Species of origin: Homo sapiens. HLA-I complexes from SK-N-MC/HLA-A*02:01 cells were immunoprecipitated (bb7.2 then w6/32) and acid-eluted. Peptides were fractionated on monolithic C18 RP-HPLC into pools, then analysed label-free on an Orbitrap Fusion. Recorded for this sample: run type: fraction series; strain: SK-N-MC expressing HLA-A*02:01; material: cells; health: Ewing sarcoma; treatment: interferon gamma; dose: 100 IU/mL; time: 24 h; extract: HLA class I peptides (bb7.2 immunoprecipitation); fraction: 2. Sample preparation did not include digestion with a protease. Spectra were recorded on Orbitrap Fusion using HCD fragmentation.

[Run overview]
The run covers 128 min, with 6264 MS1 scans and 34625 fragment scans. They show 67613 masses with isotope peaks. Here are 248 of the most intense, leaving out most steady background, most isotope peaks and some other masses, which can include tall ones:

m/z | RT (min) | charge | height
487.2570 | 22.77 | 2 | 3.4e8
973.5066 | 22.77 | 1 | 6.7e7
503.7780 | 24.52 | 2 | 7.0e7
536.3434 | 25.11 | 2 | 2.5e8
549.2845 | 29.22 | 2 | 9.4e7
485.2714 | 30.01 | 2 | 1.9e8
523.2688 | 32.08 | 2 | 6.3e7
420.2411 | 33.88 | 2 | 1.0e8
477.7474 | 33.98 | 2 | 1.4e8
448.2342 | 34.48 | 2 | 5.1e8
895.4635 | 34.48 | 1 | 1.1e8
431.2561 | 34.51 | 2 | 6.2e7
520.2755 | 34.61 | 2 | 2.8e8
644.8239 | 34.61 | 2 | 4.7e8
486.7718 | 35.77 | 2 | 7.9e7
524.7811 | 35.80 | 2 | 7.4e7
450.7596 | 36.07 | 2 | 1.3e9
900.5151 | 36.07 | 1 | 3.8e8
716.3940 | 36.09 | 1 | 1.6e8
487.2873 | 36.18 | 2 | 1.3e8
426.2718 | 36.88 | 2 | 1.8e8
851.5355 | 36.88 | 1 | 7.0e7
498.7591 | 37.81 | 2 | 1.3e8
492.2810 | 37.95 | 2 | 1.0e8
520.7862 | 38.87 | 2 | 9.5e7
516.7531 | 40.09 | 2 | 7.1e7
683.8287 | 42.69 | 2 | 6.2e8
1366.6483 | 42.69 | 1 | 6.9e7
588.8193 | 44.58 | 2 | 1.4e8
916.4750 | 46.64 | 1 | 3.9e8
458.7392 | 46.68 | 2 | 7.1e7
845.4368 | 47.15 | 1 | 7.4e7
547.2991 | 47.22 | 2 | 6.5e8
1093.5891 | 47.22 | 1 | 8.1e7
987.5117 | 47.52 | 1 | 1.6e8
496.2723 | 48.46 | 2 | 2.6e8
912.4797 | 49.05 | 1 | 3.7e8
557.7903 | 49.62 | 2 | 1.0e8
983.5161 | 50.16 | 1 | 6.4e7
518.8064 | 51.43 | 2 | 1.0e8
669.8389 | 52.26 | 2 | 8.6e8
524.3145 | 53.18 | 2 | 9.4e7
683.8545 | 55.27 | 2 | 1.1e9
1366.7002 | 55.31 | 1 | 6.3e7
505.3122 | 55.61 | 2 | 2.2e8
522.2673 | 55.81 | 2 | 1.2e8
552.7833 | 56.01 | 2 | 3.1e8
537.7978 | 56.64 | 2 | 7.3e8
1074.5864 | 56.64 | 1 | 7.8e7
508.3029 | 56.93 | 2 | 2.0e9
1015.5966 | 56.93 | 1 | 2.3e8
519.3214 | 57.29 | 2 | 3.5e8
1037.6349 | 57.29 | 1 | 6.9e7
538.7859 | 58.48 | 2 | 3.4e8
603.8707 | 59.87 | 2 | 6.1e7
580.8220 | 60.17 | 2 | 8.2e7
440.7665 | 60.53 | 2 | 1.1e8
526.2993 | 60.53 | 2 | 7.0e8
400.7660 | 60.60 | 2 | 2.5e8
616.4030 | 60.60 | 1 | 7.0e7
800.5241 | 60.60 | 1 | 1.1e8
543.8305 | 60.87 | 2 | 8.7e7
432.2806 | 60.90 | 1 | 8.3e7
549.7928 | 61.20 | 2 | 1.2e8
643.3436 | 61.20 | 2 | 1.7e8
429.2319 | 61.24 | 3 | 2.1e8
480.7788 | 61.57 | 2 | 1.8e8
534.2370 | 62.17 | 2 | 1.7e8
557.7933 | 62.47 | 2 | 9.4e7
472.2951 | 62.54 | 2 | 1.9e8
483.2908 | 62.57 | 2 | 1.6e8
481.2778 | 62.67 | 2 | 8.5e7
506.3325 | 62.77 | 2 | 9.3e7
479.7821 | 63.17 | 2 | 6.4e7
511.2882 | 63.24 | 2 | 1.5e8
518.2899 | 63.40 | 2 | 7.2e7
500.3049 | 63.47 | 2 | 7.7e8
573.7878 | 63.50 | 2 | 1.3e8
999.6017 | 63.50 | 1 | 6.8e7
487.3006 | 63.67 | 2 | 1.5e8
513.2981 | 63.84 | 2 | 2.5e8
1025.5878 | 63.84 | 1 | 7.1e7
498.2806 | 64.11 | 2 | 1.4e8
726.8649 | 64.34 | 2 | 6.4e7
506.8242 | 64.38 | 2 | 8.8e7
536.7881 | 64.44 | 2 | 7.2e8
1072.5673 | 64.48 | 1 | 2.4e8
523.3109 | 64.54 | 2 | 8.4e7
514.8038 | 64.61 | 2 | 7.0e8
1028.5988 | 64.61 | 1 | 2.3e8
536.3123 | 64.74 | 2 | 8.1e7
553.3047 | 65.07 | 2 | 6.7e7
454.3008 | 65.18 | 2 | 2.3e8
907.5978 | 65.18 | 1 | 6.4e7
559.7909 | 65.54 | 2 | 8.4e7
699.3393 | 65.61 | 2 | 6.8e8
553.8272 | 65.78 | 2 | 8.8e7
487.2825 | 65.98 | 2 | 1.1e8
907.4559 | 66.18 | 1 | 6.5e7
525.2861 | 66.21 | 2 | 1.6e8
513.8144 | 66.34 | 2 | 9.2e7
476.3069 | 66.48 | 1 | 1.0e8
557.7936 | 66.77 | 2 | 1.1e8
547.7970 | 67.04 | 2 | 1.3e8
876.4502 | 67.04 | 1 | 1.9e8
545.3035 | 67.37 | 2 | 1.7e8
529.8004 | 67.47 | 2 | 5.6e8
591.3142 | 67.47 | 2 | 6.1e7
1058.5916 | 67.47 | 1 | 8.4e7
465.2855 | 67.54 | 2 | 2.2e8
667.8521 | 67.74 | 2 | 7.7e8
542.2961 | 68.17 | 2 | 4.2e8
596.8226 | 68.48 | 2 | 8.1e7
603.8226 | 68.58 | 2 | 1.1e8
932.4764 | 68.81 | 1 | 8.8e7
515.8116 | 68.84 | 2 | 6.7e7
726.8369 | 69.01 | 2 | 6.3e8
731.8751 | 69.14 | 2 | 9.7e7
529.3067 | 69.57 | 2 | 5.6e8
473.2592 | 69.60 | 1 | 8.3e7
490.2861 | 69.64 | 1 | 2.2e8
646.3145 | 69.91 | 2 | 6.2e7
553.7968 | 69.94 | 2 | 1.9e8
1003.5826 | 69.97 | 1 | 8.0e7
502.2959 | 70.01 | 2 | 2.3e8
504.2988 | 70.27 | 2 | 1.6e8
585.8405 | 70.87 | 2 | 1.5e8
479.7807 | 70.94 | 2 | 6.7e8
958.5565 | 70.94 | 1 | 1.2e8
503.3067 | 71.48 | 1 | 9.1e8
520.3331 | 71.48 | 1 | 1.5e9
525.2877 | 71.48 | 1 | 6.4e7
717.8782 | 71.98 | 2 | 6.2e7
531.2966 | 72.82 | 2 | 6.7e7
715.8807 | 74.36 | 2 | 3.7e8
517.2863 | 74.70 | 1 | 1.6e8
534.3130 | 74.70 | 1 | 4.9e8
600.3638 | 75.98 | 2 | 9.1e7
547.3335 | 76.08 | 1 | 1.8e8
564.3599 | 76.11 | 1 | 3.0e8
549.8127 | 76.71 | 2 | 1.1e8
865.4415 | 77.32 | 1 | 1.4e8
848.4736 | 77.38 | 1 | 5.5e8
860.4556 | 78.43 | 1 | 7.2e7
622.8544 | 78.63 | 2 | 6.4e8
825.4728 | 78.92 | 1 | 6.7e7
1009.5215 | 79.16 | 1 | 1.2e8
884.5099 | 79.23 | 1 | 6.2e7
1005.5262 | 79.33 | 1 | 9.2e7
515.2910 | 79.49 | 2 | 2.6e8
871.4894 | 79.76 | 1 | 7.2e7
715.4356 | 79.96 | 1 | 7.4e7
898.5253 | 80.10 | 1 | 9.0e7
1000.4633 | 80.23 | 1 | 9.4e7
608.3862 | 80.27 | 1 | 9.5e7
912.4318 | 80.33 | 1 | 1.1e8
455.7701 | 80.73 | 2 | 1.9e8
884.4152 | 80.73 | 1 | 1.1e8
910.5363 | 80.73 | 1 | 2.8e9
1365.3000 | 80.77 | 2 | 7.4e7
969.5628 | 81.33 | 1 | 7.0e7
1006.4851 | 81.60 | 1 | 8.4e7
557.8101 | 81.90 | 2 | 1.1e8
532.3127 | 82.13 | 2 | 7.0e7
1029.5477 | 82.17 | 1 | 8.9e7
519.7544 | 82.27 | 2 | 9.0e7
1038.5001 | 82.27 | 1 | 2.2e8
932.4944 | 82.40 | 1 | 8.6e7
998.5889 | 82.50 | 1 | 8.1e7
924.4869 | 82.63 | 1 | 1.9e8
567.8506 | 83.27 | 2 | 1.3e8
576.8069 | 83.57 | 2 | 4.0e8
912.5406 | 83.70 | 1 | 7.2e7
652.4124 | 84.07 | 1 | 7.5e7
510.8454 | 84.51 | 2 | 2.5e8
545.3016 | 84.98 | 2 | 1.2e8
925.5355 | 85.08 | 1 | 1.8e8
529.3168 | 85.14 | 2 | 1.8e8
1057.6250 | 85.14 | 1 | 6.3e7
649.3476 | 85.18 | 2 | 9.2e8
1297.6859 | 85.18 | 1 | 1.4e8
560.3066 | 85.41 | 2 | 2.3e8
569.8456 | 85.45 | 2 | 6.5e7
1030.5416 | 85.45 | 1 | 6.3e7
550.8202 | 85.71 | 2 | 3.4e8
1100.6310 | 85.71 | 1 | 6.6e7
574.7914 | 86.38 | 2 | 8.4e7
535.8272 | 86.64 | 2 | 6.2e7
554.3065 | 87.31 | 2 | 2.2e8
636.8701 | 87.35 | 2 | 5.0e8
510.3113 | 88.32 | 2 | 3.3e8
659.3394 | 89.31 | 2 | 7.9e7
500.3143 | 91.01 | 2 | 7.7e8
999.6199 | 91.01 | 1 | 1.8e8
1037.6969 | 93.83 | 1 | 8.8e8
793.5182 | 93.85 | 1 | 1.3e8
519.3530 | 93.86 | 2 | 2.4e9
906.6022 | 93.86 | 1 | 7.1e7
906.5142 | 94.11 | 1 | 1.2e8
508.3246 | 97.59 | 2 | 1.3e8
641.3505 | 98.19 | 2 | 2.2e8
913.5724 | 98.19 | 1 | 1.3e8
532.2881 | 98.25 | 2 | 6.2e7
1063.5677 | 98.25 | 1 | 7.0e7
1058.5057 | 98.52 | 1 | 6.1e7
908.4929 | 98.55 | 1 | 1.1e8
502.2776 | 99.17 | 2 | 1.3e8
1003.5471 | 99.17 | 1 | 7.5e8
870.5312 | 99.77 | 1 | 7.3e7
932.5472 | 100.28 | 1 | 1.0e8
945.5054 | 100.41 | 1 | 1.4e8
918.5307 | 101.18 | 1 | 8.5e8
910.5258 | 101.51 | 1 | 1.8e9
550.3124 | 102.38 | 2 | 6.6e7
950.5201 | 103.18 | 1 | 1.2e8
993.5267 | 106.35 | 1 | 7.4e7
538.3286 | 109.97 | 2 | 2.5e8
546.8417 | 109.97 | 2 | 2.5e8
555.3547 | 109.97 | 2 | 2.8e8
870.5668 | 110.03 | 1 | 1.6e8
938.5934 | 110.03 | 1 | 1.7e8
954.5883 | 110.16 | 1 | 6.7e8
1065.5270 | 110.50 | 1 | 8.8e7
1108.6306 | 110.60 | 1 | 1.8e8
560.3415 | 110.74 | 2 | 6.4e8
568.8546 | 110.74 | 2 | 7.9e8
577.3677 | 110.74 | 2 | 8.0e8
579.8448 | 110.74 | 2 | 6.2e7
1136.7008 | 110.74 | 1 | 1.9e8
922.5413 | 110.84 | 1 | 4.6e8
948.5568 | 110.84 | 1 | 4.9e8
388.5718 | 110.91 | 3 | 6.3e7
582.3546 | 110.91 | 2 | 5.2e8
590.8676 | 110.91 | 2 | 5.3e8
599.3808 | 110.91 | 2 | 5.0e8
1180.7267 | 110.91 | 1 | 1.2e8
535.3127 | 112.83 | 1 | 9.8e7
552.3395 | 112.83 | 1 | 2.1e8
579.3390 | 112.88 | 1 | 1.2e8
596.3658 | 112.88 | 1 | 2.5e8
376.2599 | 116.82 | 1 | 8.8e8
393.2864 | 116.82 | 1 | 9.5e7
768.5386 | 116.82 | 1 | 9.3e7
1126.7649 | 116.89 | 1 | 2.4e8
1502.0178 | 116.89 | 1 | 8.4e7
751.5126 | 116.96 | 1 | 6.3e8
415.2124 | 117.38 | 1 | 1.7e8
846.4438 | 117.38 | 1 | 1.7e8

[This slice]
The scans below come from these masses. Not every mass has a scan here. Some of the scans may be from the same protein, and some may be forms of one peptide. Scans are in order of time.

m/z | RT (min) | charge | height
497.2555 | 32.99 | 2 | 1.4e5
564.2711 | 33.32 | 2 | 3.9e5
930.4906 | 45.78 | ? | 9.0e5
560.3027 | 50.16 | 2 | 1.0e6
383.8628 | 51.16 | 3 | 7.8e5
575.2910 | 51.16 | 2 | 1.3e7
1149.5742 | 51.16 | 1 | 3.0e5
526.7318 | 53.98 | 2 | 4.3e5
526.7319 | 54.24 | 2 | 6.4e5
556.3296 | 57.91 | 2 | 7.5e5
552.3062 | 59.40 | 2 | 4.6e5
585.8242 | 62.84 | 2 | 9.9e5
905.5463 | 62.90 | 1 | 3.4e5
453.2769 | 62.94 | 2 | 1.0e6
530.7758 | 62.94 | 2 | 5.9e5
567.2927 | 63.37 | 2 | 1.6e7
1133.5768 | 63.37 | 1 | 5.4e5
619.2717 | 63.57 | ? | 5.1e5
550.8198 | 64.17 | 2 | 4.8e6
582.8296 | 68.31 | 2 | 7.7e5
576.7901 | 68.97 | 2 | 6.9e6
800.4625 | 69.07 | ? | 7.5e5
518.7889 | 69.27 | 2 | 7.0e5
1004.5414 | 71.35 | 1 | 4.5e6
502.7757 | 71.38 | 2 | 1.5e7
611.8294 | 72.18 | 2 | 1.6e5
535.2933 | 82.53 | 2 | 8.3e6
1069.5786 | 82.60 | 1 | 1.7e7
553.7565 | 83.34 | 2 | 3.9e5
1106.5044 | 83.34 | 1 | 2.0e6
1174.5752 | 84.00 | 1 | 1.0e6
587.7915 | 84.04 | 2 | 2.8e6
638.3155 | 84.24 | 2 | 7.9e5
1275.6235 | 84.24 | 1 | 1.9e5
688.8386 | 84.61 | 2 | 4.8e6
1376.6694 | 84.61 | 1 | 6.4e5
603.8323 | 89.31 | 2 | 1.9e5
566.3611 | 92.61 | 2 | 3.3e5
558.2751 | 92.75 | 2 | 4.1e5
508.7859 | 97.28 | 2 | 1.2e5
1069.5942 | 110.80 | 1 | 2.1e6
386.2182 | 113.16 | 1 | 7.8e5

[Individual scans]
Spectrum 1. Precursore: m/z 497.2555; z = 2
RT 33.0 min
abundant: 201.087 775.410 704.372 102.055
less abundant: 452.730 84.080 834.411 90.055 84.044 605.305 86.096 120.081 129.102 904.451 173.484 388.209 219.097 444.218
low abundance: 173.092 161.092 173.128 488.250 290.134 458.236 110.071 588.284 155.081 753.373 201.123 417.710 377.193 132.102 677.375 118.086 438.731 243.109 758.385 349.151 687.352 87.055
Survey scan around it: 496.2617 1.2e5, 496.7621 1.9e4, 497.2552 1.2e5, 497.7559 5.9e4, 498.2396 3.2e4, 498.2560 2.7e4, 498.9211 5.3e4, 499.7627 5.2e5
What each peak is:
m/z 90.055: y1
m/z 219.097: y2
m/z 290.134: y3
m/z 458.236: b4
m/z 605.305: b5
m/z 704.372: b6
m/z 775.410: b7
m/z 388.209: b7²⁺
m/z 904.451: b8
m/z 452.730: b8²⁺
m/z 201.087: y2-H2O
m/z 687.352: b6-NH3
m/z 758.385: b7-NH3
m/z 444.218: b8-NH3²⁺
m/z 488.250: parent-H2O²⁺
m/z 243.109: internal QN
m/z 349.151: internal NSF
m/z 84.044: immonium E-H2O
m/z 84.080: immonium K-NH3
m/z 87.055: immonium N
m/z 102.055: immonium E
m/z 120.081: immonium F
Top candidate: KQNSFVAEA - confident, 99%
Protein: Coatomer subunit beta (COPB1, P53618)

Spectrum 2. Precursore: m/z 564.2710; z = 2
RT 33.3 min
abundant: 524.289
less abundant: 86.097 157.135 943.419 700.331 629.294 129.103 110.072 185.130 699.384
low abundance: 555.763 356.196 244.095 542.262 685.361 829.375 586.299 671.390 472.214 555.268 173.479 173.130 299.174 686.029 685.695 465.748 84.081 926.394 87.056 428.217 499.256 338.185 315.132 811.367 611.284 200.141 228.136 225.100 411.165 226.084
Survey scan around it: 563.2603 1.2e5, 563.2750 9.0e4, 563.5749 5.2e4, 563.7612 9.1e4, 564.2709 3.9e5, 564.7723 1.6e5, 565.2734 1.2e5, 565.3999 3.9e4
What each peak is:
m/z 356.196: y3
m/z 542.262: y5
m/z 629.294: y6
m/z 700.331: y7
m/z 829.375: y8
m/z 943.419: y9
m/z 472.214: y9²⁺
m/z 185.130: b2
m/z 299.174: b3
m/z 428.217: b4
m/z 499.256: b5
m/z 338.185: y3-H2O
m/z 611.284: y6-H2O
m/z 811.367: y8-H2O
m/z 926.394: y9-NH3
m/z 157.135: a2
m/z 555.268: parent-H2O²⁺
m/z 555.763: parent-NH3²⁺
m/z 200.141: internal LN-CO
m/z 225.100: internal HS
m/z 226.084: internal NE-H2O
m/z 228.136: internal LN
m/z 244.095: internal NE
m/z 315.132: internal NEA
m/z 411.165: internal SGEH
m/z 86.097: immonium L/I
m/z 87.056: immonium N
m/z 110.072: immonium H
Top candidate: ALNEASGEHSL - confident, 99%
Protein: Dual specificity calcium/calmodulin-dependent 3',5'-cyclic nucleotide phosphodiesterase 1A (PDE1A, P54750)

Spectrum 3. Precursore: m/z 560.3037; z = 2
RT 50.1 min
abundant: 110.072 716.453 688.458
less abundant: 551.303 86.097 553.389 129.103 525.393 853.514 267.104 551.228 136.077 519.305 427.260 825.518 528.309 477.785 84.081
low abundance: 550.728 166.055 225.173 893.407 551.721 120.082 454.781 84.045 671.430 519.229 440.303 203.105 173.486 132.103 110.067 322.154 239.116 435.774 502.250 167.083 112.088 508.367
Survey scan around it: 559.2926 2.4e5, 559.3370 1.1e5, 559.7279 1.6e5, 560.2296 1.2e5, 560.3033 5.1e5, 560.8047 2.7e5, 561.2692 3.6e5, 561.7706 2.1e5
What each peak is:
m/z 166.055: y1
m/z 267.104: y2
m/z 440.303: b4
m/z 553.389: b5
m/z 716.453: b6
m/z 853.514: b7
m/z 427.260: b7²⁺
m/z 477.785: b8²⁺
m/z 203.105: y2-CH4SO
m/z 525.393: a5
m/z 688.458: a6
m/z 825.518: a7
m/z 528.309: parent-CH4SO²⁺
m/z 551.303: parent-H2O²⁺
m/z 239.116: internal HT
m/z 86.097: immonium L/I
m/z 110.072: immonium H
m/z 112.088: immonium R-NH3
m/z 136.077: immonium Y
Top candidate: RLLGLYHTM(ox) - confident, 99%
Protein: N-alpha-acetyltransferase 25, NatB auxiliary subunit (NAA25, Q14CX7)

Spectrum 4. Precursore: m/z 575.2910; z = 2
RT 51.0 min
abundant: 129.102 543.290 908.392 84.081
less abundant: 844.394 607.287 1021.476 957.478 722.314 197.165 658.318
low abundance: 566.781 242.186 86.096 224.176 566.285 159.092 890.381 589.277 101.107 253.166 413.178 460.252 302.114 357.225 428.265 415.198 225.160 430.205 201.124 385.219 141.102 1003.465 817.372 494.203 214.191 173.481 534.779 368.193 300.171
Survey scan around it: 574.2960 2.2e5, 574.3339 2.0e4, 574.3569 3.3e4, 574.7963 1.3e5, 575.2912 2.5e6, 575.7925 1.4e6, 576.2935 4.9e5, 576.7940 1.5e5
What each peak is:
m/z 494.203: y4
m/z 607.287: y5
m/z 722.314: y6
m/z 908.392: y7
m/z 1021.476: y8
m/z 242.186: b2
m/z 428.265: b3
m/z 543.290: b4
m/z 430.205: y4-CH4SO
m/z 589.277: y5-H2O
m/z 658.318: y6-CH4SO
m/z 844.394: y7-CH4SO
m/z 890.381: y7-H2O
m/z 957.478: y8-CH4SO
m/z 1003.465: y8-H2O
m/z 224.176: b2-H2O
m/z 225.160: b2-NH3
m/z 101.107: a1
m/z 214.191: a2
m/z 566.285: parent-H2O²⁺
m/z 566.781: parent-NH3²⁺
m/z 300.171: internal LW
m/z 302.114: internal WD
m/z 385.219: internal DIR
m/z 415.198: internal LWD
m/z 84.081: immonium K-NH3
m/z 86.096: immonium L/I
m/z 159.092: immonium W
Top candidate: KLWDIRDGM(ox) - possible, 50% or KLWDVRDSM - unlikely, 35% or KLWDVREGM(ox) - unlikely, 10%
More than one sequence is compatible with the scan.
Protein: Guanine nucleotide-binding protein subunit beta-4 (GNB4, Q9HAV0), if the peptide is right

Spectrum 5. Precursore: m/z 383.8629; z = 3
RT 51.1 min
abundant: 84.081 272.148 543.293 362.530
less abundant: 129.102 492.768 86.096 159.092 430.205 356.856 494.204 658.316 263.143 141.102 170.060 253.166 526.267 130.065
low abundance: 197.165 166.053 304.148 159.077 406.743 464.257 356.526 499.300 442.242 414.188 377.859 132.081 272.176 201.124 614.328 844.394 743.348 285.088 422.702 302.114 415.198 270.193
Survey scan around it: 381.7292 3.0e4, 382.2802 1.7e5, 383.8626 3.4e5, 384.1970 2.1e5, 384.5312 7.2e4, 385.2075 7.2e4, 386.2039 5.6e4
What each peak is:
m/z 166.053: y1
m/z 494.204: y4
m/z 304.148: y5²⁺
m/z 543.293: b4
m/z 272.148: b4²⁺
m/z 406.743: b6²⁺
m/z 464.257: b7²⁺
m/z 492.768: b8²⁺
m/z 159.077: y2-CH4SO
m/z 430.205: y4-CH4SO
m/z 658.316: y6-CH4SO
m/z 844.394: y7-CH4SO
m/z 526.267: b4-NH3
m/z 263.143: b4-H2O²⁺
m/z 362.530: parent-CH4SO³⁺
m/z 377.859: parent-H2O³⁺
m/z 270.193: internal IR
m/z 302.114: internal WD
m/z 415.198: internal LWD
m/z 442.242: internal IRDG
m/z 84.081: immonium K-NH3
m/z 86.096: immonium L/I
m/z 159.092: immonium W
Top candidate: KLWDIRDGM(ox) - probable, 95%
Protein: Guanine nucleotide-binding protein subunit beta-4 (GNB4, Q9HAV0)

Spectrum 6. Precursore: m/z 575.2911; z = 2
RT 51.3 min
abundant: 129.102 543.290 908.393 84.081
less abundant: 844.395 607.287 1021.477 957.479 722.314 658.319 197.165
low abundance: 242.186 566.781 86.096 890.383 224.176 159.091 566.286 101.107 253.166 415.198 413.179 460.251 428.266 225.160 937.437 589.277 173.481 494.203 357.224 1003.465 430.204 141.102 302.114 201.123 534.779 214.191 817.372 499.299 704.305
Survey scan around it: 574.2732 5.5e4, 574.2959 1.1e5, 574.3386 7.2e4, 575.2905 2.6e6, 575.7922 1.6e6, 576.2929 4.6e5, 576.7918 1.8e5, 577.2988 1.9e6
What each peak is:
m/z 494.203: y4
m/z 607.287: y5
m/z 722.314: y6
m/z 908.393: y7
m/z 1021.477: y8
m/z 242.186: b2
m/z 428.266: b3
m/z 543.290: b4
m/z 430.204: y4-CH4SO
m/z 589.277: y5-H2O
m/z 658.319: y6-CH4SO
m/z 704.305: y6-H2O
m/z 844.395: y7-CH4SO
m/z 890.383: y7-H2O
m/z 957.479: y8-CH4SO
m/z 1003.465: y8-H2O
m/z 224.176: b2-H2O
m/z 225.160: b2-NH3
m/z 101.107: a1
m/z 214.191: a2
m/z 566.286: parent-H2O²⁺
m/z 566.781: parent-NH3²⁺
m/z 302.114: internal WD
m/z 415.198: internal LWD
m/z 84.081: immonium K-NH3
m/z 86.096: immonium L/I
m/z 159.091: immonium W
Top candidate: KLWDIRDGM(ox) - possible, 60% or KLWDVRDSM - unlikely, 30% or KLWDVREGM(ox) - unlikely, 5%
More than one sequence is compatible with the scan.
Protein: Guanine nucleotide-binding protein subunit beta-4 (GNB4, Q9HAV0), if the peptide is right

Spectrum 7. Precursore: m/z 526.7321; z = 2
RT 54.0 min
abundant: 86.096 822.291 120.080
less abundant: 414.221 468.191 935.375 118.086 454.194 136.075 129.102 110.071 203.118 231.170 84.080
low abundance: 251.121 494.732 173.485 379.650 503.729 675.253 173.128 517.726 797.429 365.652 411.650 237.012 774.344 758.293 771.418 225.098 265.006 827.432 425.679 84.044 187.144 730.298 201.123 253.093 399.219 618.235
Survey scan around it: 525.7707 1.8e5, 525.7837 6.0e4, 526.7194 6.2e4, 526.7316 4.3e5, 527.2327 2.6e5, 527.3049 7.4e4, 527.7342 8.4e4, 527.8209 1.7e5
What each peak is:
m/z 118.086: y1
m/z 231.170: y2
m/z 774.344: y7
m/z 618.235: b5
m/z 675.253: b6
m/z 822.291: b7
m/z 411.650: b7²⁺
m/z 935.375: b8
m/z 468.191: b8²⁺
m/z 758.293: b7-CH4SO
m/z 251.121: a2
m/z 494.732: parent-CH4SO²⁺
m/z 517.726: parent-H2O²⁺
m/z 225.098: internal HS
m/z 253.093: internal DH
m/z 86.096: immonium L/I
m/z 110.071: immonium H
m/z 120.080: immonium F
Top candidate: FMDHSGM(ox)LV - confident, 99%
Protein: eIF-2-alpha kinase GCN2 (EIF2AK4, Q9P2K8)

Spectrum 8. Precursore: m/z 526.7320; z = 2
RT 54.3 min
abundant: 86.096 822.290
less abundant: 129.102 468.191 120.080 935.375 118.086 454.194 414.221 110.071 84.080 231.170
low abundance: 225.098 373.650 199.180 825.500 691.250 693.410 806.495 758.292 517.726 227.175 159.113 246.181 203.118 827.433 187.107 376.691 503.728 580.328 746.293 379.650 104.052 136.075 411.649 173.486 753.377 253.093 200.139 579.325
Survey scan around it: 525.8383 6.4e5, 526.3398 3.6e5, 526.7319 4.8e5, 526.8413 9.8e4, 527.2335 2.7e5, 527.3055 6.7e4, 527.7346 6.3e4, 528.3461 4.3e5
Same precursor as scan 7 and at about the same time. A modification may sit on another residue here, which would move the fragments between the two sites. The peaks in common include scan 7's b7, b7²⁺, b8, b8²⁺, y1 and y2.
What each peak is:
m/z 118.086: y1
m/z 231.170: y2
m/z 691.250: b6
m/z 822.290: b7
m/z 411.649: b7²⁺
m/z 935.375: b8
m/z 468.191: b8²⁺
m/z 758.292: b7-CH4SO
m/z 517.726: parent-H2O²⁺
m/z 225.098: internal HS
m/z 253.093: internal DH
m/z 86.096: immonium L/I
m/z 104.052: immonium M
m/z 110.071: immonium H
m/z 120.080: immonium F
Top candidate: FM(ox)DHSGMLV - likely, 80% or FMDHSGM(ox)LV - unlikely, 5%
Localization is not certain.
Protein: eIF-2-alpha kinase GCN2 (EIF2AK4, Q9P2K8)

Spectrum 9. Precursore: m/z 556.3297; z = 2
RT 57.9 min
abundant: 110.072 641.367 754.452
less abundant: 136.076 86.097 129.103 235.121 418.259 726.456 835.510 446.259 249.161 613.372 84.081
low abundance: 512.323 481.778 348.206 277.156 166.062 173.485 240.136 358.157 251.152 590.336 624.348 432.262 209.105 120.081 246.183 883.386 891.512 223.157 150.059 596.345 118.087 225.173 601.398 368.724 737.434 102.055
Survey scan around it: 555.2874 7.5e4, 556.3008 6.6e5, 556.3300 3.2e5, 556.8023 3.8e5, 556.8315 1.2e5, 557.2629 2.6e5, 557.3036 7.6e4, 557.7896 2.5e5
What each peak is:
m/z 118.087: y1
m/z 246.183: y2
m/z 601.398: y5
m/z 835.510: y7
m/z 418.259: y7²⁺
m/z 277.156: b2
m/z 624.348: b5
m/z 737.434: b6
m/z 249.161: a2
m/z 223.157: internal HL-CO
m/z 235.121: internal PH
m/z 251.152: internal HL
m/z 348.206: internal LPH
m/z 590.336: internal PHLIE
m/z 84.081: immonium K-NH3
m/z 86.097: immonium L/I
m/z 102.055: immonium E
m/z 110.072: immonium H
m/z 136.076: immonium Y
Top candidate: YLPHLIEKV - confident, 99%
Protein: Kelch repeat and BTB domain-containing protein 3 (KBTBD3, Q8NAB2)
Probably co-isolated: RLLEEIHAM (2+, m/z 556.30): y1 150.059, y3 358.157, b4 512.323, b5 641.367, b6 754.452, b7 891.512

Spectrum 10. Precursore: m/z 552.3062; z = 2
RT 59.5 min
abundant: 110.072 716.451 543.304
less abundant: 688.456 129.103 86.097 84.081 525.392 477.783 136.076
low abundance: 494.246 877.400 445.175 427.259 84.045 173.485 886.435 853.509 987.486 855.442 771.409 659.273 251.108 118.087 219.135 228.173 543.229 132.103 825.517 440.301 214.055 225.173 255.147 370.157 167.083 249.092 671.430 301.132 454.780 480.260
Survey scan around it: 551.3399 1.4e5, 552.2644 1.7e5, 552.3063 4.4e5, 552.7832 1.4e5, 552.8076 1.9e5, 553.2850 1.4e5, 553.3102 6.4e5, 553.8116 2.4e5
Relative to scan 3, the neutral mass is about 16.00 Da lighter. Shared peaks include scan 3's b4, b6, b7, b7²⁺ and b8²⁺. Moved by the same mass: scan 3's y2 to 251.108.
What each peak is:
m/z 251.108: y2
m/z 440.301: b4
m/z 716.451: b6
m/z 853.509: b7
m/z 427.259: b7²⁺
m/z 477.783: b8²⁺
m/z 370.157: y3-H2O
m/z 688.456: a6
m/z 825.517: a7
m/z 543.304: parent-H2O²⁺
m/z 301.132: internal YH
m/z 86.097: immonium L/I
m/z 110.072: immonium H
m/z 136.076: immonium Y
Top candidate: RLLGLYHTM - probable, 95%
Protein: N-alpha-acetyltransferase 25, NatB auxiliary subunit (NAA25, Q14CX7)

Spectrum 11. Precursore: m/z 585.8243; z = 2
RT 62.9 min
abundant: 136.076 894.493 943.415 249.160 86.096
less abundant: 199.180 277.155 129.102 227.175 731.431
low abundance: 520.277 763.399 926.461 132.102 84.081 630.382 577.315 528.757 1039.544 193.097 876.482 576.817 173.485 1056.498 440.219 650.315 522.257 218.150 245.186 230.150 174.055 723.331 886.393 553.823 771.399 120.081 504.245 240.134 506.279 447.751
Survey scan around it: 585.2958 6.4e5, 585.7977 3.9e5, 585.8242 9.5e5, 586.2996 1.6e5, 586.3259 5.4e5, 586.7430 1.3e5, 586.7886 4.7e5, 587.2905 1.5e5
What each peak is:
m/z 132.102: y1
m/z 245.186: y2
m/z 630.382: y5
m/z 731.431: y6
m/z 894.493: y7
m/z 447.751: y7²⁺
m/z 277.155: b2
m/z 440.219: b3
m/z 926.461: b7
m/z 1039.544: b8
m/z 520.277: b8²⁺
m/z 227.175: y2-H2O
m/z 876.482: y7-H2O
m/z 249.160: a2
m/z 576.817: parent-H2O²⁺
m/z 577.315: parent-NH3²⁺
m/z 230.150: internal TK
m/z 522.257: internal YTKE
m/z 84.081: immonium K-NH3
m/z 86.096: immonium L/I
m/z 136.076: immonium Y
Top candidate: YLYTKEQLL - confident, 99%
Protein: Mitochondrial inner membrane m-AAA protease component AFG3L2 (AFG3L2, Q9Y4W6)

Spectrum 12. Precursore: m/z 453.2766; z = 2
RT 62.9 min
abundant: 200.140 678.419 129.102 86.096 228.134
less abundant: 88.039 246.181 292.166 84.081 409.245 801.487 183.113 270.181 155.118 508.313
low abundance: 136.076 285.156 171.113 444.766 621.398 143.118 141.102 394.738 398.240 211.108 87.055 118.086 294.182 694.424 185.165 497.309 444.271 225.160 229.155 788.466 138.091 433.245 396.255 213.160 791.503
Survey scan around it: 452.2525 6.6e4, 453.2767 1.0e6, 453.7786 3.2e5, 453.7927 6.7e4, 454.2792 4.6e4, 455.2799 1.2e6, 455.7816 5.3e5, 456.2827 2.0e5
What each peak is:
m/z 118.086: y1
m/z 246.181: y2
m/z 409.245: y3
m/z 508.313: y4
m/z 621.398: y5
m/z 678.419: y6
m/z 791.503: y7
m/z 396.255: y7²⁺
m/z 228.134: b2
m/z 285.156: b3
m/z 398.240: b4
m/z 497.309: b5
m/z 788.466: b7
m/z 394.738: b7²⁺
m/z 229.155: y2-NH3
m/z 211.108: b2-NH3
m/z 87.055: a1
m/z 200.140: a2
m/z 444.271: parent-H2O²⁺
m/z 444.766: parent-NH3²⁺
m/z 143.118: internal LG-CO
m/z 171.113: internal LG
m/z 185.165: internal LV-CO
m/z 213.160: internal LV
m/z 270.181: internal GLV
m/z 292.166: internal YK
m/z 433.245: internal GLVY
m/z 84.081: immonium K-NH3
m/z 86.096: immonium L/I
m/z 136.076: immonium Y
Top candidate: NLGLVYKV - confident, 99%
Protein: eIF-2-alpha kinase GCN2 (EIF2AK4, Q9P2K8)

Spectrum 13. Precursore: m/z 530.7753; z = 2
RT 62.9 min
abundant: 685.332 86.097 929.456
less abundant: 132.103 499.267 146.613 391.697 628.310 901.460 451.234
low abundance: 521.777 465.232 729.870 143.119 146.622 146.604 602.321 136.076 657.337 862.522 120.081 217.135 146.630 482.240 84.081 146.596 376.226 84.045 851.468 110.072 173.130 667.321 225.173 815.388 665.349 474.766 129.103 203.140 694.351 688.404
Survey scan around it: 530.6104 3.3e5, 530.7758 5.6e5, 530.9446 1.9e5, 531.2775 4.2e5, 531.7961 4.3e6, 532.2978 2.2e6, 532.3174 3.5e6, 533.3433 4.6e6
What each peak is:
m/z 132.103: y1
m/z 376.226: y3
m/z 499.267: b4
m/z 628.310: b5
m/z 685.332: b6
m/z 391.697: b7²⁺
m/z 929.456: b8
m/z 465.232: b8²⁺
m/z 482.240: b4-NH3
m/z 667.321: b6-H2O
m/z 657.337: a6
m/z 901.460: a8
m/z 521.777: parent-H2O²⁺
m/z 84.045: immonium E-H2O
m/z 86.097: immonium L/I
m/z 120.081: immonium F
Top candidate: RLNDEGPFL - confident, 99%
Protein: Chromodomain-helicase-DNA-binding protein 1-like (CHD1L, Q86WJ1)

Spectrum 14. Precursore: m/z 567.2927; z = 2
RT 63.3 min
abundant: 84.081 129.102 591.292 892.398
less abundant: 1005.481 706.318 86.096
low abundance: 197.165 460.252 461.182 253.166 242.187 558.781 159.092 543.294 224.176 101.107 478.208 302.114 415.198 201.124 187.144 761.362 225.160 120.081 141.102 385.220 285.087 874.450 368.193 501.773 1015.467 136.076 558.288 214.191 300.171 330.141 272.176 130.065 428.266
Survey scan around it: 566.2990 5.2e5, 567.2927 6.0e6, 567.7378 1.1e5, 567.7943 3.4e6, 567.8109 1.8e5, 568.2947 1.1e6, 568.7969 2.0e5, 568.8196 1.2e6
What each peak is:
m/z 478.208: y4
m/z 591.292: y5
m/z 706.318: y6
m/z 892.398: y7
m/z 1005.481: y8
m/z 242.187: b2
m/z 428.266: b3
m/z 543.294: b4
m/z 461.182: y4-NH3
m/z 224.176: b2-H2O
m/z 225.160: b2-NH3
m/z 101.107: a1
m/z 214.191: a2
m/z 558.288: parent-H2O²⁺
m/z 558.781: parent-NH3²⁺
m/z 272.176: internal LW-CO
m/z 300.171: internal LW
m/z 302.114: internal WD
m/z 385.220: internal DIR
m/z 415.198: internal LWD
m/z 84.081: immonium K-NH3
m/z 86.096: immonium L/I
m/z 159.092: immonium W
Top candidate: KLWDIRDGM - probable, 95%
Protein: Guanine nucleotide-binding protein subunit beta-4 (GNB4, Q9HAV0)

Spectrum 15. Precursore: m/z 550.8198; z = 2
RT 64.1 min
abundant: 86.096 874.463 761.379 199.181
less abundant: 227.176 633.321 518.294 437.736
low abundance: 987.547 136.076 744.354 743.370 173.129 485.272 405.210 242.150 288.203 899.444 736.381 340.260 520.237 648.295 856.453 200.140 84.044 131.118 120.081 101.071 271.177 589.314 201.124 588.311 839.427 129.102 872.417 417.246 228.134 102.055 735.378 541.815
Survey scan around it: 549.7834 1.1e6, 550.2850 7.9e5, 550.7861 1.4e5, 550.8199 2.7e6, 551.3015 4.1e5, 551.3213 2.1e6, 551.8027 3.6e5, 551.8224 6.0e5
What each peak is:
m/z 288.203: y2
m/z 417.246: y3
m/z 518.294: y4
m/z 633.321: y5
m/z 761.379: y6
m/z 874.463: y7
m/z 437.736: y7²⁺
m/z 987.547: y8
m/z 227.176: b2
m/z 340.260: b3
m/z 485.272: b8²⁺
m/z 271.177: y2-NH3
m/z 743.370: y6-H2O
m/z 744.354: y6-NH3
m/z 856.453: y7-H2O
m/z 199.181: a2
m/z 541.815: parent-H2O²⁺
m/z 242.150: internal LQ
m/z 84.044: immonium E-H2O
m/z 86.096: immonium L/I
m/z 101.071: immonium Q
m/z 102.055: immonium E
Top candidate: LLLQDTERL - confident, 99%
Protein: Glutamate-rich protein 1 (ERICH1, Q86X53)

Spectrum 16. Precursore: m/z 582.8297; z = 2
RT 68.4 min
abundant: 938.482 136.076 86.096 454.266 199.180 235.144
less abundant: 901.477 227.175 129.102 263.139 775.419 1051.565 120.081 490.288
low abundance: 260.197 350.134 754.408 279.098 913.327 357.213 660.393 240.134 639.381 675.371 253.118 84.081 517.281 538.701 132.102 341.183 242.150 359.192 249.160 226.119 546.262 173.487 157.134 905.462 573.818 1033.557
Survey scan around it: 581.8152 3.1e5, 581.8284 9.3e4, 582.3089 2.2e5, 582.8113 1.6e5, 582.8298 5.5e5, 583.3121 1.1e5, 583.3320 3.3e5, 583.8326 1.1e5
What each peak is:
m/z 132.102: y1
m/z 260.197: y2
m/z 490.288: y4
m/z 660.393: y6
m/z 775.419: y7
m/z 938.482: y8
m/z 1051.565: y9
m/z 227.175: b2
m/z 675.371: b6
m/z 905.462: b8
m/z 1033.557: b9
m/z 517.281: b9²⁺
m/z 199.180: a2
m/z 573.818: parent-H2O²⁺
m/z 279.098: internal YD
m/z 341.183: internal TEK-H2O
m/z 350.134: internal YDA
m/z 359.192: internal TEK
m/z 84.081: immonium K-NH3
m/z 86.096: immonium L/I
m/z 136.076: immonium Y
Top candidate: ILYDAVTEKL - confident, 99%
Protein: eIF-2-alpha kinase GCN2 (EIF2AK4, Q9P2K8)
Probably co-isolated: YVFDGKPPQL (2+, m/z 582.31): b2 263.139, y3 357.213, y4 454.266, y6 639.381, y7 754.408, y8 901.477

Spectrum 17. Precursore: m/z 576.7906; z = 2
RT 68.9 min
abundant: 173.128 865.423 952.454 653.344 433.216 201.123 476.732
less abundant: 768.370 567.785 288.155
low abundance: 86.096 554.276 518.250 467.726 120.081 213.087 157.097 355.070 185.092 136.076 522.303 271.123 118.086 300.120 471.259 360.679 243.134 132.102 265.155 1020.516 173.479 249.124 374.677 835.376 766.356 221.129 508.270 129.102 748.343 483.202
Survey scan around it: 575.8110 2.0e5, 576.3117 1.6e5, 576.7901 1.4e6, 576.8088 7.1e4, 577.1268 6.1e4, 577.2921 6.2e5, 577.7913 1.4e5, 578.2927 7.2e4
What each peak is:
m/z 118.086: y1
m/z 265.155: y2
m/z 522.303: y4
m/z 653.344: y5
m/z 768.370: y6
m/z 865.423: y7
m/z 433.216: y7²⁺
m/z 952.454: y8
m/z 476.732: y8²⁺
m/z 201.123: b2
m/z 288.155: b3
m/z 518.250: b9²⁺
m/z 467.726: y8-H2O²⁺
m/z 173.128: a2
m/z 567.785: parent-H2O²⁺
m/z 157.097: internal SP-CO
m/z 185.092: internal SP
m/z 213.087: internal PD
m/z 221.129: internal TF-CO
m/z 249.124: internal TF
m/z 300.120: internal SPD
m/z 748.343: internal PDMRTF
m/z 86.096: immonium L/I
m/z 120.081: immonium F
Top candidate: SLSPDMRTFV - confident, 99%
Protein: Guanine nucleotide-binding protein subunit beta-4 (GNB4, Q9HAV0)

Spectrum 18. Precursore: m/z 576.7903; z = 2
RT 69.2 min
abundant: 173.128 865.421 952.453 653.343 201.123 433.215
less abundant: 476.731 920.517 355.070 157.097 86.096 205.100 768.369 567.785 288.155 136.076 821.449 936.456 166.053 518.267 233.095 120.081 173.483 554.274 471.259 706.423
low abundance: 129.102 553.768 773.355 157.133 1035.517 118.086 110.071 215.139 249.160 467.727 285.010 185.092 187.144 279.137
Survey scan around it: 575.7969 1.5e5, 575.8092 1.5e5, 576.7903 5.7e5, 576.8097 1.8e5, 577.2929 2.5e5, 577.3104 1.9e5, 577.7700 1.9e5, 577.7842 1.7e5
The same precursor as scan 17 and at about the same time. The peaks in common include scan 17's b3, y1, y5, y6, y7, y7²⁺, y8 and y8²⁺.
What each peak is:
m/z 118.086: y1
m/z 653.343: y5
m/z 768.369: y6
m/z 865.421: y7
m/z 433.215: y7²⁺
m/z 952.453: y8
m/z 476.731: y8²⁺
m/z 201.123: b2
m/z 288.155: b3
m/z 467.727: y8-H2O²⁺
m/z 173.128: a2
m/z 567.785: parent-H2O²⁺
m/z 157.097: internal SP-CO
m/z 185.092: internal SP
m/z 86.096: immonium L/I
m/z 120.081: immonium F
Top candidate: SLSPDMRTFV - confident, 99%
Protein: Guanine nucleotide-binding protein subunit beta-4 (GNB4, Q9HAV0)

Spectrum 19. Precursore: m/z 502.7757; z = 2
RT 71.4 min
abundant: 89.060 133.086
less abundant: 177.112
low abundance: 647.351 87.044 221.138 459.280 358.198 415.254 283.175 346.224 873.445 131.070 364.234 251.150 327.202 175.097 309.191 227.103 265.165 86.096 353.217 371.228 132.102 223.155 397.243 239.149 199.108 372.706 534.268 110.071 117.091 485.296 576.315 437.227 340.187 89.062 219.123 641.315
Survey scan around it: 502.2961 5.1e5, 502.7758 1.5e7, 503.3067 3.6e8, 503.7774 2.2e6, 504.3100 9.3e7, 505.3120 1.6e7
What each peak is:
m/z 132.102: y1
m/z 358.198: y3
m/z 641.315: y6
m/z 251.150: b2
m/z 364.234: b3
m/z 576.315: b5
m/z 647.351: b6
m/z 372.706: b7²⁺
m/z 873.445: b8
m/z 437.227: b8²⁺
m/z 340.187: y3-H2O
m/z 346.224: b3-H2O
m/z 223.155: a2
m/z 86.096: immonium L/I
m/z 110.071: immonium H
Top candidate: HLIPDAPEL - probable, 90%
Protein: Coatomer subunit beta (COPB1, P53618)

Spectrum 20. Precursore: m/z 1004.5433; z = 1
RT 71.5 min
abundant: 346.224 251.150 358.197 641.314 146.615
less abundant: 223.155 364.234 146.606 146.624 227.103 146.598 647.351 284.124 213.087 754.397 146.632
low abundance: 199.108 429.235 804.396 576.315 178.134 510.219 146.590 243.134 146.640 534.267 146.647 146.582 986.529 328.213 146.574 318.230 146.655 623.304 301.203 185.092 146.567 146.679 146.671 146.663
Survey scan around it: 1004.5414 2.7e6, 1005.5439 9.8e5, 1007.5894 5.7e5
Same neutral mass as scan 19, at another charge and at about the same time. The peaks in common include that scan's b2, b3, b5, b6, y3 and y6.
What each peak is:
m/z 358.197: y3
m/z 429.235: y4
m/z 641.314: y6
m/z 754.397: y7
m/z 251.150: b2
m/z 364.234: b3
m/z 576.315: b5
m/z 647.351: b6
m/z 243.134: y2-H2O
m/z 623.304: y6-H2O
m/z 223.155: a2
m/z 986.529: parent-H2O
m/z 185.092: internal PD-CO
m/z 199.108: internal PE-CO
m/z 213.087: internal PD
m/z 227.103: internal PE
m/z 284.124: internal PDA
m/z 510.219: internal PDAPE
Top candidate: HLIPDAPEL - confident, 99%
Protein: Coatomer subunit beta (COPB1, P53618)

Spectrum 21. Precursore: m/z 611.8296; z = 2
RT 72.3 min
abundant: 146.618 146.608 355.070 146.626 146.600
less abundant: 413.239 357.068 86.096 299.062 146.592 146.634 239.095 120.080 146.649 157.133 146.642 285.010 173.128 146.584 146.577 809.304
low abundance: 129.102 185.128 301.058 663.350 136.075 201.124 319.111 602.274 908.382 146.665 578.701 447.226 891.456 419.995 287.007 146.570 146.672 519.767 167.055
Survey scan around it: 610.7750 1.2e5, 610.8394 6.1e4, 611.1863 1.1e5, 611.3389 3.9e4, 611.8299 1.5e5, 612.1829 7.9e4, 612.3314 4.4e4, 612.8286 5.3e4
What each peak is:
m/z 663.350: y5
m/z 891.456: y7
m/z 519.767: y8²⁺
m/z 185.128: b2
m/z 447.226: b4
m/z 157.133: a2
m/z 86.096: immonium L/I
m/z 120.080: immonium F
Top candidate: ALFDIQKIM(ox)Q - probable, 90%
Protein: Zinc finger protein 8 (ZNF8, P17098)

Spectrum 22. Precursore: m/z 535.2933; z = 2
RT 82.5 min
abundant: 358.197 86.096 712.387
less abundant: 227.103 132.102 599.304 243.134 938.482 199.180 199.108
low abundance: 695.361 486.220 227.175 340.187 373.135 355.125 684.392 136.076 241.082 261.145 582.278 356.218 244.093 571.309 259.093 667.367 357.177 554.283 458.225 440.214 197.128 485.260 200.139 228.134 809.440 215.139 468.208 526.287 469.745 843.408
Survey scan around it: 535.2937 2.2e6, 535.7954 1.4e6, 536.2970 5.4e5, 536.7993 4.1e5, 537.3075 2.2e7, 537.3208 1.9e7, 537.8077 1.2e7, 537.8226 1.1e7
What each peak is:
m/z 132.102: y1
m/z 261.145: y2
m/z 358.197: y3
m/z 843.408: y7
m/z 227.175: b2
m/z 356.218: b3
m/z 485.260: b4
m/z 599.304: b5
m/z 712.387: b6
m/z 809.440: b7
m/z 938.482: b8
m/z 243.134: y2-H2O
m/z 340.187: y3-H2O
m/z 582.278: b5-NH3
m/z 695.361: b6-NH3
m/z 199.180: a2
m/z 571.309: a5
m/z 684.392: a6
m/z 526.287: parent-H2O²⁺
m/z 199.108: internal PE-CO
m/z 200.139: internal NI-CO
m/z 227.103: internal PE
m/z 228.134: internal NI
m/z 241.082: internal EE-H2O
m/z 244.093: internal EN
m/z 259.093: internal EE
m/z 355.125: internal EEN-H2O
m/z 357.177: internal ENI
m/z 373.135: internal EEN
m/z 486.220: internal IEEN
m/z 86.096: immonium L/I
Top candidate: IIEENIPEL - confident, 99%
Protein: Nuclear RNA export factor 1 (NXF1, Q9UBU9)

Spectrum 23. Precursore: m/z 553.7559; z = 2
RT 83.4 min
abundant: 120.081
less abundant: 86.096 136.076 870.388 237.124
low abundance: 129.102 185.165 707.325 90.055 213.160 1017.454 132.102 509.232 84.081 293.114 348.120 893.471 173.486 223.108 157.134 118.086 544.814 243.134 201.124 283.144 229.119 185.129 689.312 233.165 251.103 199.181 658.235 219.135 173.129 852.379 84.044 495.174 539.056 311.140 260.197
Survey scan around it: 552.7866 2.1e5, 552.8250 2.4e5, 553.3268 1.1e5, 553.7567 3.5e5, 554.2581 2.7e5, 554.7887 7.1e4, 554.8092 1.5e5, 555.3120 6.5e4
What each peak is:
m/z 90.055: y1
m/z 237.124: y2
m/z 213.160: b2
m/z 707.325: b6
m/z 870.388: b7
m/z 1017.454: b8
m/z 689.312: b6-H2O
m/z 852.379: b7-H2O
m/z 185.165: a2
m/z 201.124: internal LD-CO
m/z 223.108: internal SY-CO
m/z 229.119: internal LD
m/z 251.103: internal SY
m/z 283.144: internal YF-CO
m/z 293.114: internal YE
m/z 311.140: internal YF
m/z 495.174: internal DSYE
m/z 84.044: immonium E-H2O
m/z 86.096: immonium L/I
m/z 120.081: immonium F
m/z 136.076: immonium Y
Top candidate: VLDSYEYFA - confident, 99%
Protein: Small ribosomal subunit protein uS10m (MRPS10, P82664)

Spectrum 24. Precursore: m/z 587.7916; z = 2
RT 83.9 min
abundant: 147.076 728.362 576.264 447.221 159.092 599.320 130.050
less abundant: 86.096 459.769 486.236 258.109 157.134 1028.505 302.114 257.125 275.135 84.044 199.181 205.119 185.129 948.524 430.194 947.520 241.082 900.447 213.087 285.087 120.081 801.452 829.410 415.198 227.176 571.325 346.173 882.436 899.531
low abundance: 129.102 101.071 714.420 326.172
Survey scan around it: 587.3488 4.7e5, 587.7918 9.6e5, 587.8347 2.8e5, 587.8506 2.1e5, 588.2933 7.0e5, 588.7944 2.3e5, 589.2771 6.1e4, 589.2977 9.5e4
What each peak is:
m/z 147.076: y1
m/z 275.135: y2
m/z 346.173: y3
m/z 447.221: y4
m/z 576.264: y5
m/z 185.129: b2
m/z 486.236: b4
m/z 599.320: b5
m/z 728.362: b6
m/z 829.410: b7
m/z 900.447: b8
m/z 1028.505: b9
m/z 130.050: y1-NH3
m/z 257.125: y2-H2O
m/z 258.109: y2-NH3
m/z 430.194: y4-NH3
m/z 882.436: b8-H2O
m/z 157.134: a2
m/z 571.325: a5
m/z 302.114: internal WD
m/z 415.198: internal LWD
m/z 84.044: immonium E-H2O
m/z 86.096: immonium L/I
m/z 101.071: immonium Q
m/z 159.092: immonium W
Top candidate: ALWDIETAQQ - confident, 99%
Protein: Guanine nucleotide-binding protein subunit beta-4 (GNB4, Q9HAV0)

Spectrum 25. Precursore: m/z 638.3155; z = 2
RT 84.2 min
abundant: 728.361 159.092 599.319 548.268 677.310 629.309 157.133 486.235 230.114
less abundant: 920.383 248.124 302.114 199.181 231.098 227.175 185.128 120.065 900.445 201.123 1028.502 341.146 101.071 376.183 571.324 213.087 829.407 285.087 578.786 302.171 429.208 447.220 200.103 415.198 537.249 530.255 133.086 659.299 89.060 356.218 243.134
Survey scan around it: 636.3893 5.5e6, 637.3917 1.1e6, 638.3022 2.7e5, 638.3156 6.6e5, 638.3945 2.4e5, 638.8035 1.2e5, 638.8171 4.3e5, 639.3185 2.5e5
Against scan 24, the neutral mass is about 101.05 Da heavier. Recurring here: scan 24's b2, b4, b5, b6, b7, b8 and b9. Moved by the same mass: that scan's y1 to 248.124 (y2 here), y2 to 376.183 (y3 here), y3 to 447.220 (y4 here), y4 to 548.268 (y5 here), y5 to 677.310 (y6 here).
What each peak is:
m/z 120.065: y1
m/z 248.124: y2
m/z 376.183: y3
m/z 447.220: y4
m/z 548.268: y5
m/z 677.310: y6
m/z 185.128: b2
m/z 486.235: b4
m/z 599.319: b5
m/z 728.361: b6
m/z 829.407: b7
m/z 900.445: b8
m/z 1028.502: b9
m/z 230.114: y2-H2O
m/z 231.098: y2-NH3
m/z 429.208: y4-H2O
m/z 530.255: y5-H2O
m/z 659.299: y6-H2O
m/z 157.133: a2
m/z 571.324: a5
m/z 629.309: parent-H2O²⁺
m/z 200.103: internal AQ
m/z 243.134: internal IE
m/z 302.114: internal WD
m/z 415.198: internal LWD
m/z 101.071: immonium Q
m/z 159.092: immonium W
Top candidate: ALWDIETAQQT - confident, 99%
Protein: Guanine nucleotide-binding protein subunit beta-4 (GNB4, Q9HAV0)

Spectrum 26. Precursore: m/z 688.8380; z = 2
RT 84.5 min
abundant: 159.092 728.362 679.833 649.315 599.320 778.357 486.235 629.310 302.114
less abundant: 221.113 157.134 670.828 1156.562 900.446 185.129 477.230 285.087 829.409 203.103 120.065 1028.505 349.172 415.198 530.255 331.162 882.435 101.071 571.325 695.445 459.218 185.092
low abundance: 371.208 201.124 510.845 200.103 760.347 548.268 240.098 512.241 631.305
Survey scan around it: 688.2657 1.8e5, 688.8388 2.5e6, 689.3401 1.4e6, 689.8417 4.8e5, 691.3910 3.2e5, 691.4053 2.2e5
Relative to scan 25, this peptide measures about 101.04 Da heavier. The peaks in common include that scan's b2, b4, b5, b6, b7, b8, b9 and y1. Moved by the same mass: that scan's y2 to 349.172 (y3 here), y3 to 477.230 (y4 here), y4 to 548.268 (y5 here), y5 to 649.315 (y6 here), y6 to 778.357 (y7 here).
What each peak is:
m/z 120.065: y1
m/z 221.113: y2
m/z 349.172: y3
m/z 477.230: y4
m/z 548.268: y5
m/z 649.315: y6
m/z 778.357: y7
m/z 185.129: b2
m/z 371.208: b3
m/z 486.235: b4
m/z 599.320: b5
m/z 728.362: b6
m/z 829.409: b7
m/z 900.446: b8
m/z 1028.505: b9
m/z 1156.562: b10
m/z 203.103: y2-H2O
m/z 331.162: y3-H2O
m/z 459.218: y4-H2O
m/z 530.255: y5-H2O
m/z 631.305: y6-H2O
m/z 760.347: y7-H2O
m/z 882.435: b8-H2O
m/z 157.134: a2
m/z 571.325: a5
m/z 679.833: parent-H2O²⁺
m/z 200.103: internal AQ
m/z 302.114: internal WD
m/z 415.198: internal LWD
m/z 101.071: immonium Q
m/z 159.092: immonium W
Top candidate: ALWDIETAQQTT - confident, 99%
Protein: Guanine nucleotide-binding protein subunit beta-4 (GNB4, Q9HAV0)

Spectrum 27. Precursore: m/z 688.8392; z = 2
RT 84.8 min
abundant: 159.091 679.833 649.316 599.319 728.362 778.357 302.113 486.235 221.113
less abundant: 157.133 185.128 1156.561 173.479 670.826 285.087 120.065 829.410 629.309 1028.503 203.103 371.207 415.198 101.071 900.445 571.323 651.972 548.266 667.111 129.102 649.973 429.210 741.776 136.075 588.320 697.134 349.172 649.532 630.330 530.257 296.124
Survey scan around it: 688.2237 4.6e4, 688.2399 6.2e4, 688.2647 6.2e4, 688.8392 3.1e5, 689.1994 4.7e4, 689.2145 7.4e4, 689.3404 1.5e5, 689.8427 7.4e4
Same precursor as scan 26 and at about the same time. Shared peaks include scan 26's b9, b10, y1, y2, y3, y5, y6 and y7.
What each peak is:
m/z 120.065: y1
m/z 221.113: y2
m/z 349.172: y3
m/z 548.266: y5
m/z 649.316: y6
m/z 778.357: y7
m/z 185.128: b2
m/z 371.207: b3
m/z 486.235: b4
m/z 599.319: b5
m/z 728.362: b6
m/z 829.410: b7
m/z 900.445: b8
m/z 1028.503: b9
m/z 1156.561: b10
m/z 203.103: y2-H2O
m/z 530.257: y5-H2O
m/z 157.133: a2
m/z 571.323: a5
m/z 679.833: parent-H2O²⁺
m/z 302.113: internal WD
m/z 415.198: internal LWD
m/z 429.210: internal TAQQ
m/z 101.071: immonium Q
m/z 159.091: immonium W
Top candidate: ALWDIETAQQTT - confident, 99%
Protein: Guanine nucleotide-binding protein subunit beta-4 (GNB4, Q9HAV0)

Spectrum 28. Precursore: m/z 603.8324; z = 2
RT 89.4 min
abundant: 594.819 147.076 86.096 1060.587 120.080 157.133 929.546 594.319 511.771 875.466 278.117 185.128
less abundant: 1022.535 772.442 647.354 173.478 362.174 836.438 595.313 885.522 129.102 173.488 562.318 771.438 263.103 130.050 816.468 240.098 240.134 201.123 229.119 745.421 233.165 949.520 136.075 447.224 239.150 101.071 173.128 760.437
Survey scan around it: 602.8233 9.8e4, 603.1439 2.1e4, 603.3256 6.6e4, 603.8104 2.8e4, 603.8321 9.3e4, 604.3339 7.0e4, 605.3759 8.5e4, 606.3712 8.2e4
Relative to scan 21, the neutral mass is about 15.99 Da lighter. Recurring here: that scan's b2 and b4. Shifted by that mass, divided by the ion's charge: that scan's y5 to 647.354, y7 to 875.466, y8²⁺ to 511.771.
What each peak is:
m/z 147.076: y1
m/z 278.117: y2
m/z 647.354: y5
m/z 760.437: y6
m/z 875.466: y7
m/z 1022.535: y8
m/z 511.771: y8²⁺
m/z 185.128: b2
m/z 447.224: b4
m/z 816.468: b7
m/z 929.546: b8
m/z 1060.587: b9
m/z 130.050: y1-NH3
m/z 157.133: a2
m/z 595.313: parent-NH3²⁺
m/z 201.123: internal DI-CO
m/z 229.119: internal DI
m/z 263.103: internal FD
m/z 86.096: immonium L/I
m/z 101.071: immonium Q
m/z 120.080: immonium F
Top candidate: ALFDIQKIMQ - confident, 99%
Protein: Zinc finger protein 8 (ZNF8, P17098)

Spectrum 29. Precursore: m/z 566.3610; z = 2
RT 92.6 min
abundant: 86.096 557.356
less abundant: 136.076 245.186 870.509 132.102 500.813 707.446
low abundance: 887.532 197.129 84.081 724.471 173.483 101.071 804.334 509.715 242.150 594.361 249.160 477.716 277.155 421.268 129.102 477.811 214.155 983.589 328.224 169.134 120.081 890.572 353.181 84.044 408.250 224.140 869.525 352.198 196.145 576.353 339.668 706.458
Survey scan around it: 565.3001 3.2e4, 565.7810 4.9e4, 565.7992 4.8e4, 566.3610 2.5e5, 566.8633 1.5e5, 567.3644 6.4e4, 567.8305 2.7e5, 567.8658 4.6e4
What each peak is:
m/z 132.102: y1
m/z 245.186: y2
m/z 408.250: y3
m/z 890.572: y7
m/z 242.150: b2
m/z 724.471: b6
m/z 887.532: b7
m/z 500.813: b8²⁺
m/z 224.140: b2-H2O
m/z 352.198: b3-H2O
m/z 353.181: b3-NH3
m/z 594.361: b5-NH3
m/z 706.458: b6-H2O
m/z 707.446: b6-NH3
m/z 869.525: b7-H2O
m/z 870.509: b7-NH3
m/z 983.589: b8-NH3
m/z 101.071: a1
m/z 214.155: a2
m/z 557.356: parent-H2O²⁺
m/z 249.160: internal LY-CO
m/z 277.155: internal LY
m/z 84.044: immonium Q-NH3
m/z 84.081: immonium K-NH3
m/z 86.096: immonium L/I
m/z 136.076: immonium Y
Top candidate: QLQKLLYLL - confident, 99%
Protein: Armadillo repeat-containing protein 10 (ARMC10, Q8N2F6)

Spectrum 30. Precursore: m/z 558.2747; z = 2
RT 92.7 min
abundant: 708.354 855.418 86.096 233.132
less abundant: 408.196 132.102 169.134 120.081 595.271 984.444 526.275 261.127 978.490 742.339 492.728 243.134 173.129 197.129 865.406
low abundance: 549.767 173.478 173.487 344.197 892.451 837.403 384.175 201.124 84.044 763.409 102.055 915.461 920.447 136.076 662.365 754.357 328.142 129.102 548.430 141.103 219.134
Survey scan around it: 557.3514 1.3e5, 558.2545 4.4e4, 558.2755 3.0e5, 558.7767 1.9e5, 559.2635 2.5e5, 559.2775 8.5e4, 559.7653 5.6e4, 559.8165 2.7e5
What each peak is: none
Top candidate: no confident match

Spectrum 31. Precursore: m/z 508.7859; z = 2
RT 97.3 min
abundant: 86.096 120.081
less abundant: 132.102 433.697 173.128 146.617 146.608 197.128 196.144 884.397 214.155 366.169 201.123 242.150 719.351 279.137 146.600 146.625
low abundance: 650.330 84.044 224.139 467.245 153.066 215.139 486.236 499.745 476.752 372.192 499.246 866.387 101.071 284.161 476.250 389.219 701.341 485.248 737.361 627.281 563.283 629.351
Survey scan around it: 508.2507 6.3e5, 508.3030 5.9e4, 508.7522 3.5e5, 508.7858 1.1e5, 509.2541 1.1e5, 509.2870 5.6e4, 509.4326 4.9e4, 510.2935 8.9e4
What each peak is:
m/z 132.102: y1
m/z 201.123: b2
m/z 629.351: b6
m/z 173.128: a2
m/z 84.044: immonium Q-NH3
m/z 86.096: immonium L/I
m/z 101.071: immonium Q
Top candidate: SIDVTLQQL - probable, 90%
Protein: Thyrotropin receptor (TSHR, P16473)
Probably co-isolated: QLFGGFSM(ox)L (2+, m/z 508.25): b2 242.150, y2 279.137, y3 366.169, b3 389.219, y6 627.281, b6 650.330, b7 737.361, b8 884.397

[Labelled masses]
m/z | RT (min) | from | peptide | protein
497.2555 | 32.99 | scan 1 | KQNSFVAEA | COPB1
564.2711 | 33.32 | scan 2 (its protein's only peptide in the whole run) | ALNEASGEHSL | PDE1A (rests on one peptide)
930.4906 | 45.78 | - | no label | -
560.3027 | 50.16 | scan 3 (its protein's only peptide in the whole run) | RLLGLYHTM(ox) | NAA25 (rests on one peptide)
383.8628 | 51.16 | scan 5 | KLWDIRDGM(ox) | GNB4
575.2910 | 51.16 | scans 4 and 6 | KLWDIRDGM(ox) (uncertain) | GNB4, if the peptide is right
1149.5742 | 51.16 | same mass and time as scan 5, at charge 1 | KLWDIRDGM(ox) | GNB4
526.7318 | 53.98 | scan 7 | FMDHSGM(ox)LV | EIF2AK4
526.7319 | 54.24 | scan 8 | FM(ox)DHSGMLV (site uncertain) | EIF2AK4
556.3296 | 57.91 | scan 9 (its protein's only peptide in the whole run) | YLPHLIEKV | KBTBD3 (rests on one peptide)
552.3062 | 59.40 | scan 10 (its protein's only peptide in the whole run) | RLLGLYHTM | NAA25 (rests on one peptide)
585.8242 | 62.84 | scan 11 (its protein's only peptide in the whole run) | YLYTKEQLL | AFG3L2 (rests on one peptide)
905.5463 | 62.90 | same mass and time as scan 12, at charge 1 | NLGLVYKV | EIF2AK4
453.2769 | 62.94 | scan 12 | NLGLVYKV | EIF2AK4
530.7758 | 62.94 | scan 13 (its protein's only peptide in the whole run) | RLNDEGPFL | CHD1L (rests on one peptide)
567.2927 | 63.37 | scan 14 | KLWDIRDGM | GNB4
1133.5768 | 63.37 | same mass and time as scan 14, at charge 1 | KLWDIRDGM | GNB4
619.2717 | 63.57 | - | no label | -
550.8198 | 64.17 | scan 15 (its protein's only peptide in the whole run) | LLLQDTERL | ERICH1 (rests on one peptide)
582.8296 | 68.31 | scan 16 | ILYDAVTEKL | EIF2AK4
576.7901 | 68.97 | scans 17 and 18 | SLSPDMRTFV | GNB4
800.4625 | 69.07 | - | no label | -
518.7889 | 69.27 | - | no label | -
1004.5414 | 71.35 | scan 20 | HLIPDAPEL | COPB1
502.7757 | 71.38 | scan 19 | HLIPDAPEL | COPB1
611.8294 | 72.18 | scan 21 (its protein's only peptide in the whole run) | ALFDIQKIM(ox)Q | ZNF8 (rests on one peptide)
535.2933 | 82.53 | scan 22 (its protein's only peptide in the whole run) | IIEENIPEL | NXF1 (rests on one peptide)
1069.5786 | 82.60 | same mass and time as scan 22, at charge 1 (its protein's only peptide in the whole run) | IIEENIPEL | NXF1 (rests on one peptide)
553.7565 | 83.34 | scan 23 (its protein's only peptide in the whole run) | VLDSYEYFA | MRPS10 (rests on one peptide)
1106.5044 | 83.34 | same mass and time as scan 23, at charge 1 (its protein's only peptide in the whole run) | VLDSYEYFA | MRPS10 (rests on one peptide)
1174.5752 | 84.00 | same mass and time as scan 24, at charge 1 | ALWDIETAQQ | GNB4
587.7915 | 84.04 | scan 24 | ALWDIETAQQ | GNB4
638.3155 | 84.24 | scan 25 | ALWDIETAQQT | GNB4
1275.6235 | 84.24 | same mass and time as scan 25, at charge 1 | ALWDIETAQQT | GNB4
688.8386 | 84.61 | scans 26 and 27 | ALWDIETAQQTT | GNB4
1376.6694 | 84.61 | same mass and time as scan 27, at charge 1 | ALWDIETAQQTT | GNB4
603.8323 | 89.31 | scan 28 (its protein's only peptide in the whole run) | ALFDIQKIMQ | ZNF8 (rests on one peptide)
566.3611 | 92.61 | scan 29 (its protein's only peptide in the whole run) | QLQKLLYLL | ARMC10 (rests on one peptide)
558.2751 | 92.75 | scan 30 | no label | -
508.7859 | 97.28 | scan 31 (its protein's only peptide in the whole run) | SIDVTLQQL | TSHR (rests on one peptide)
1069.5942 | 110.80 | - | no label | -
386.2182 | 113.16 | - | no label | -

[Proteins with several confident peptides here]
- Scans 1, 19 and 20: 2 peptides of Coatomer subunit beta (COPB1, P53618). These scans cover residues 168-176 and 577-585 of its 953 residues.
- Scans 5, 14, 17, 18, 24, 25, 26 and 27: 5 peptides of Guanine nucleotide-binding protein subunit beta-4 (GNB4, Q9HAV0). These scans cover residues 167-178, 191-200 and 209-217 of its 340 residues. Scans 4 and 6 may belong here too.
- Scans 7, 8, 12 and 16: 3 peptides of eIF-2-alpha kinase GCN2 (EIF2AK4, Q9P2K8). These scans cover residues 1104-1112, 1226-1235 and 1314-1321 of its 1649 residues.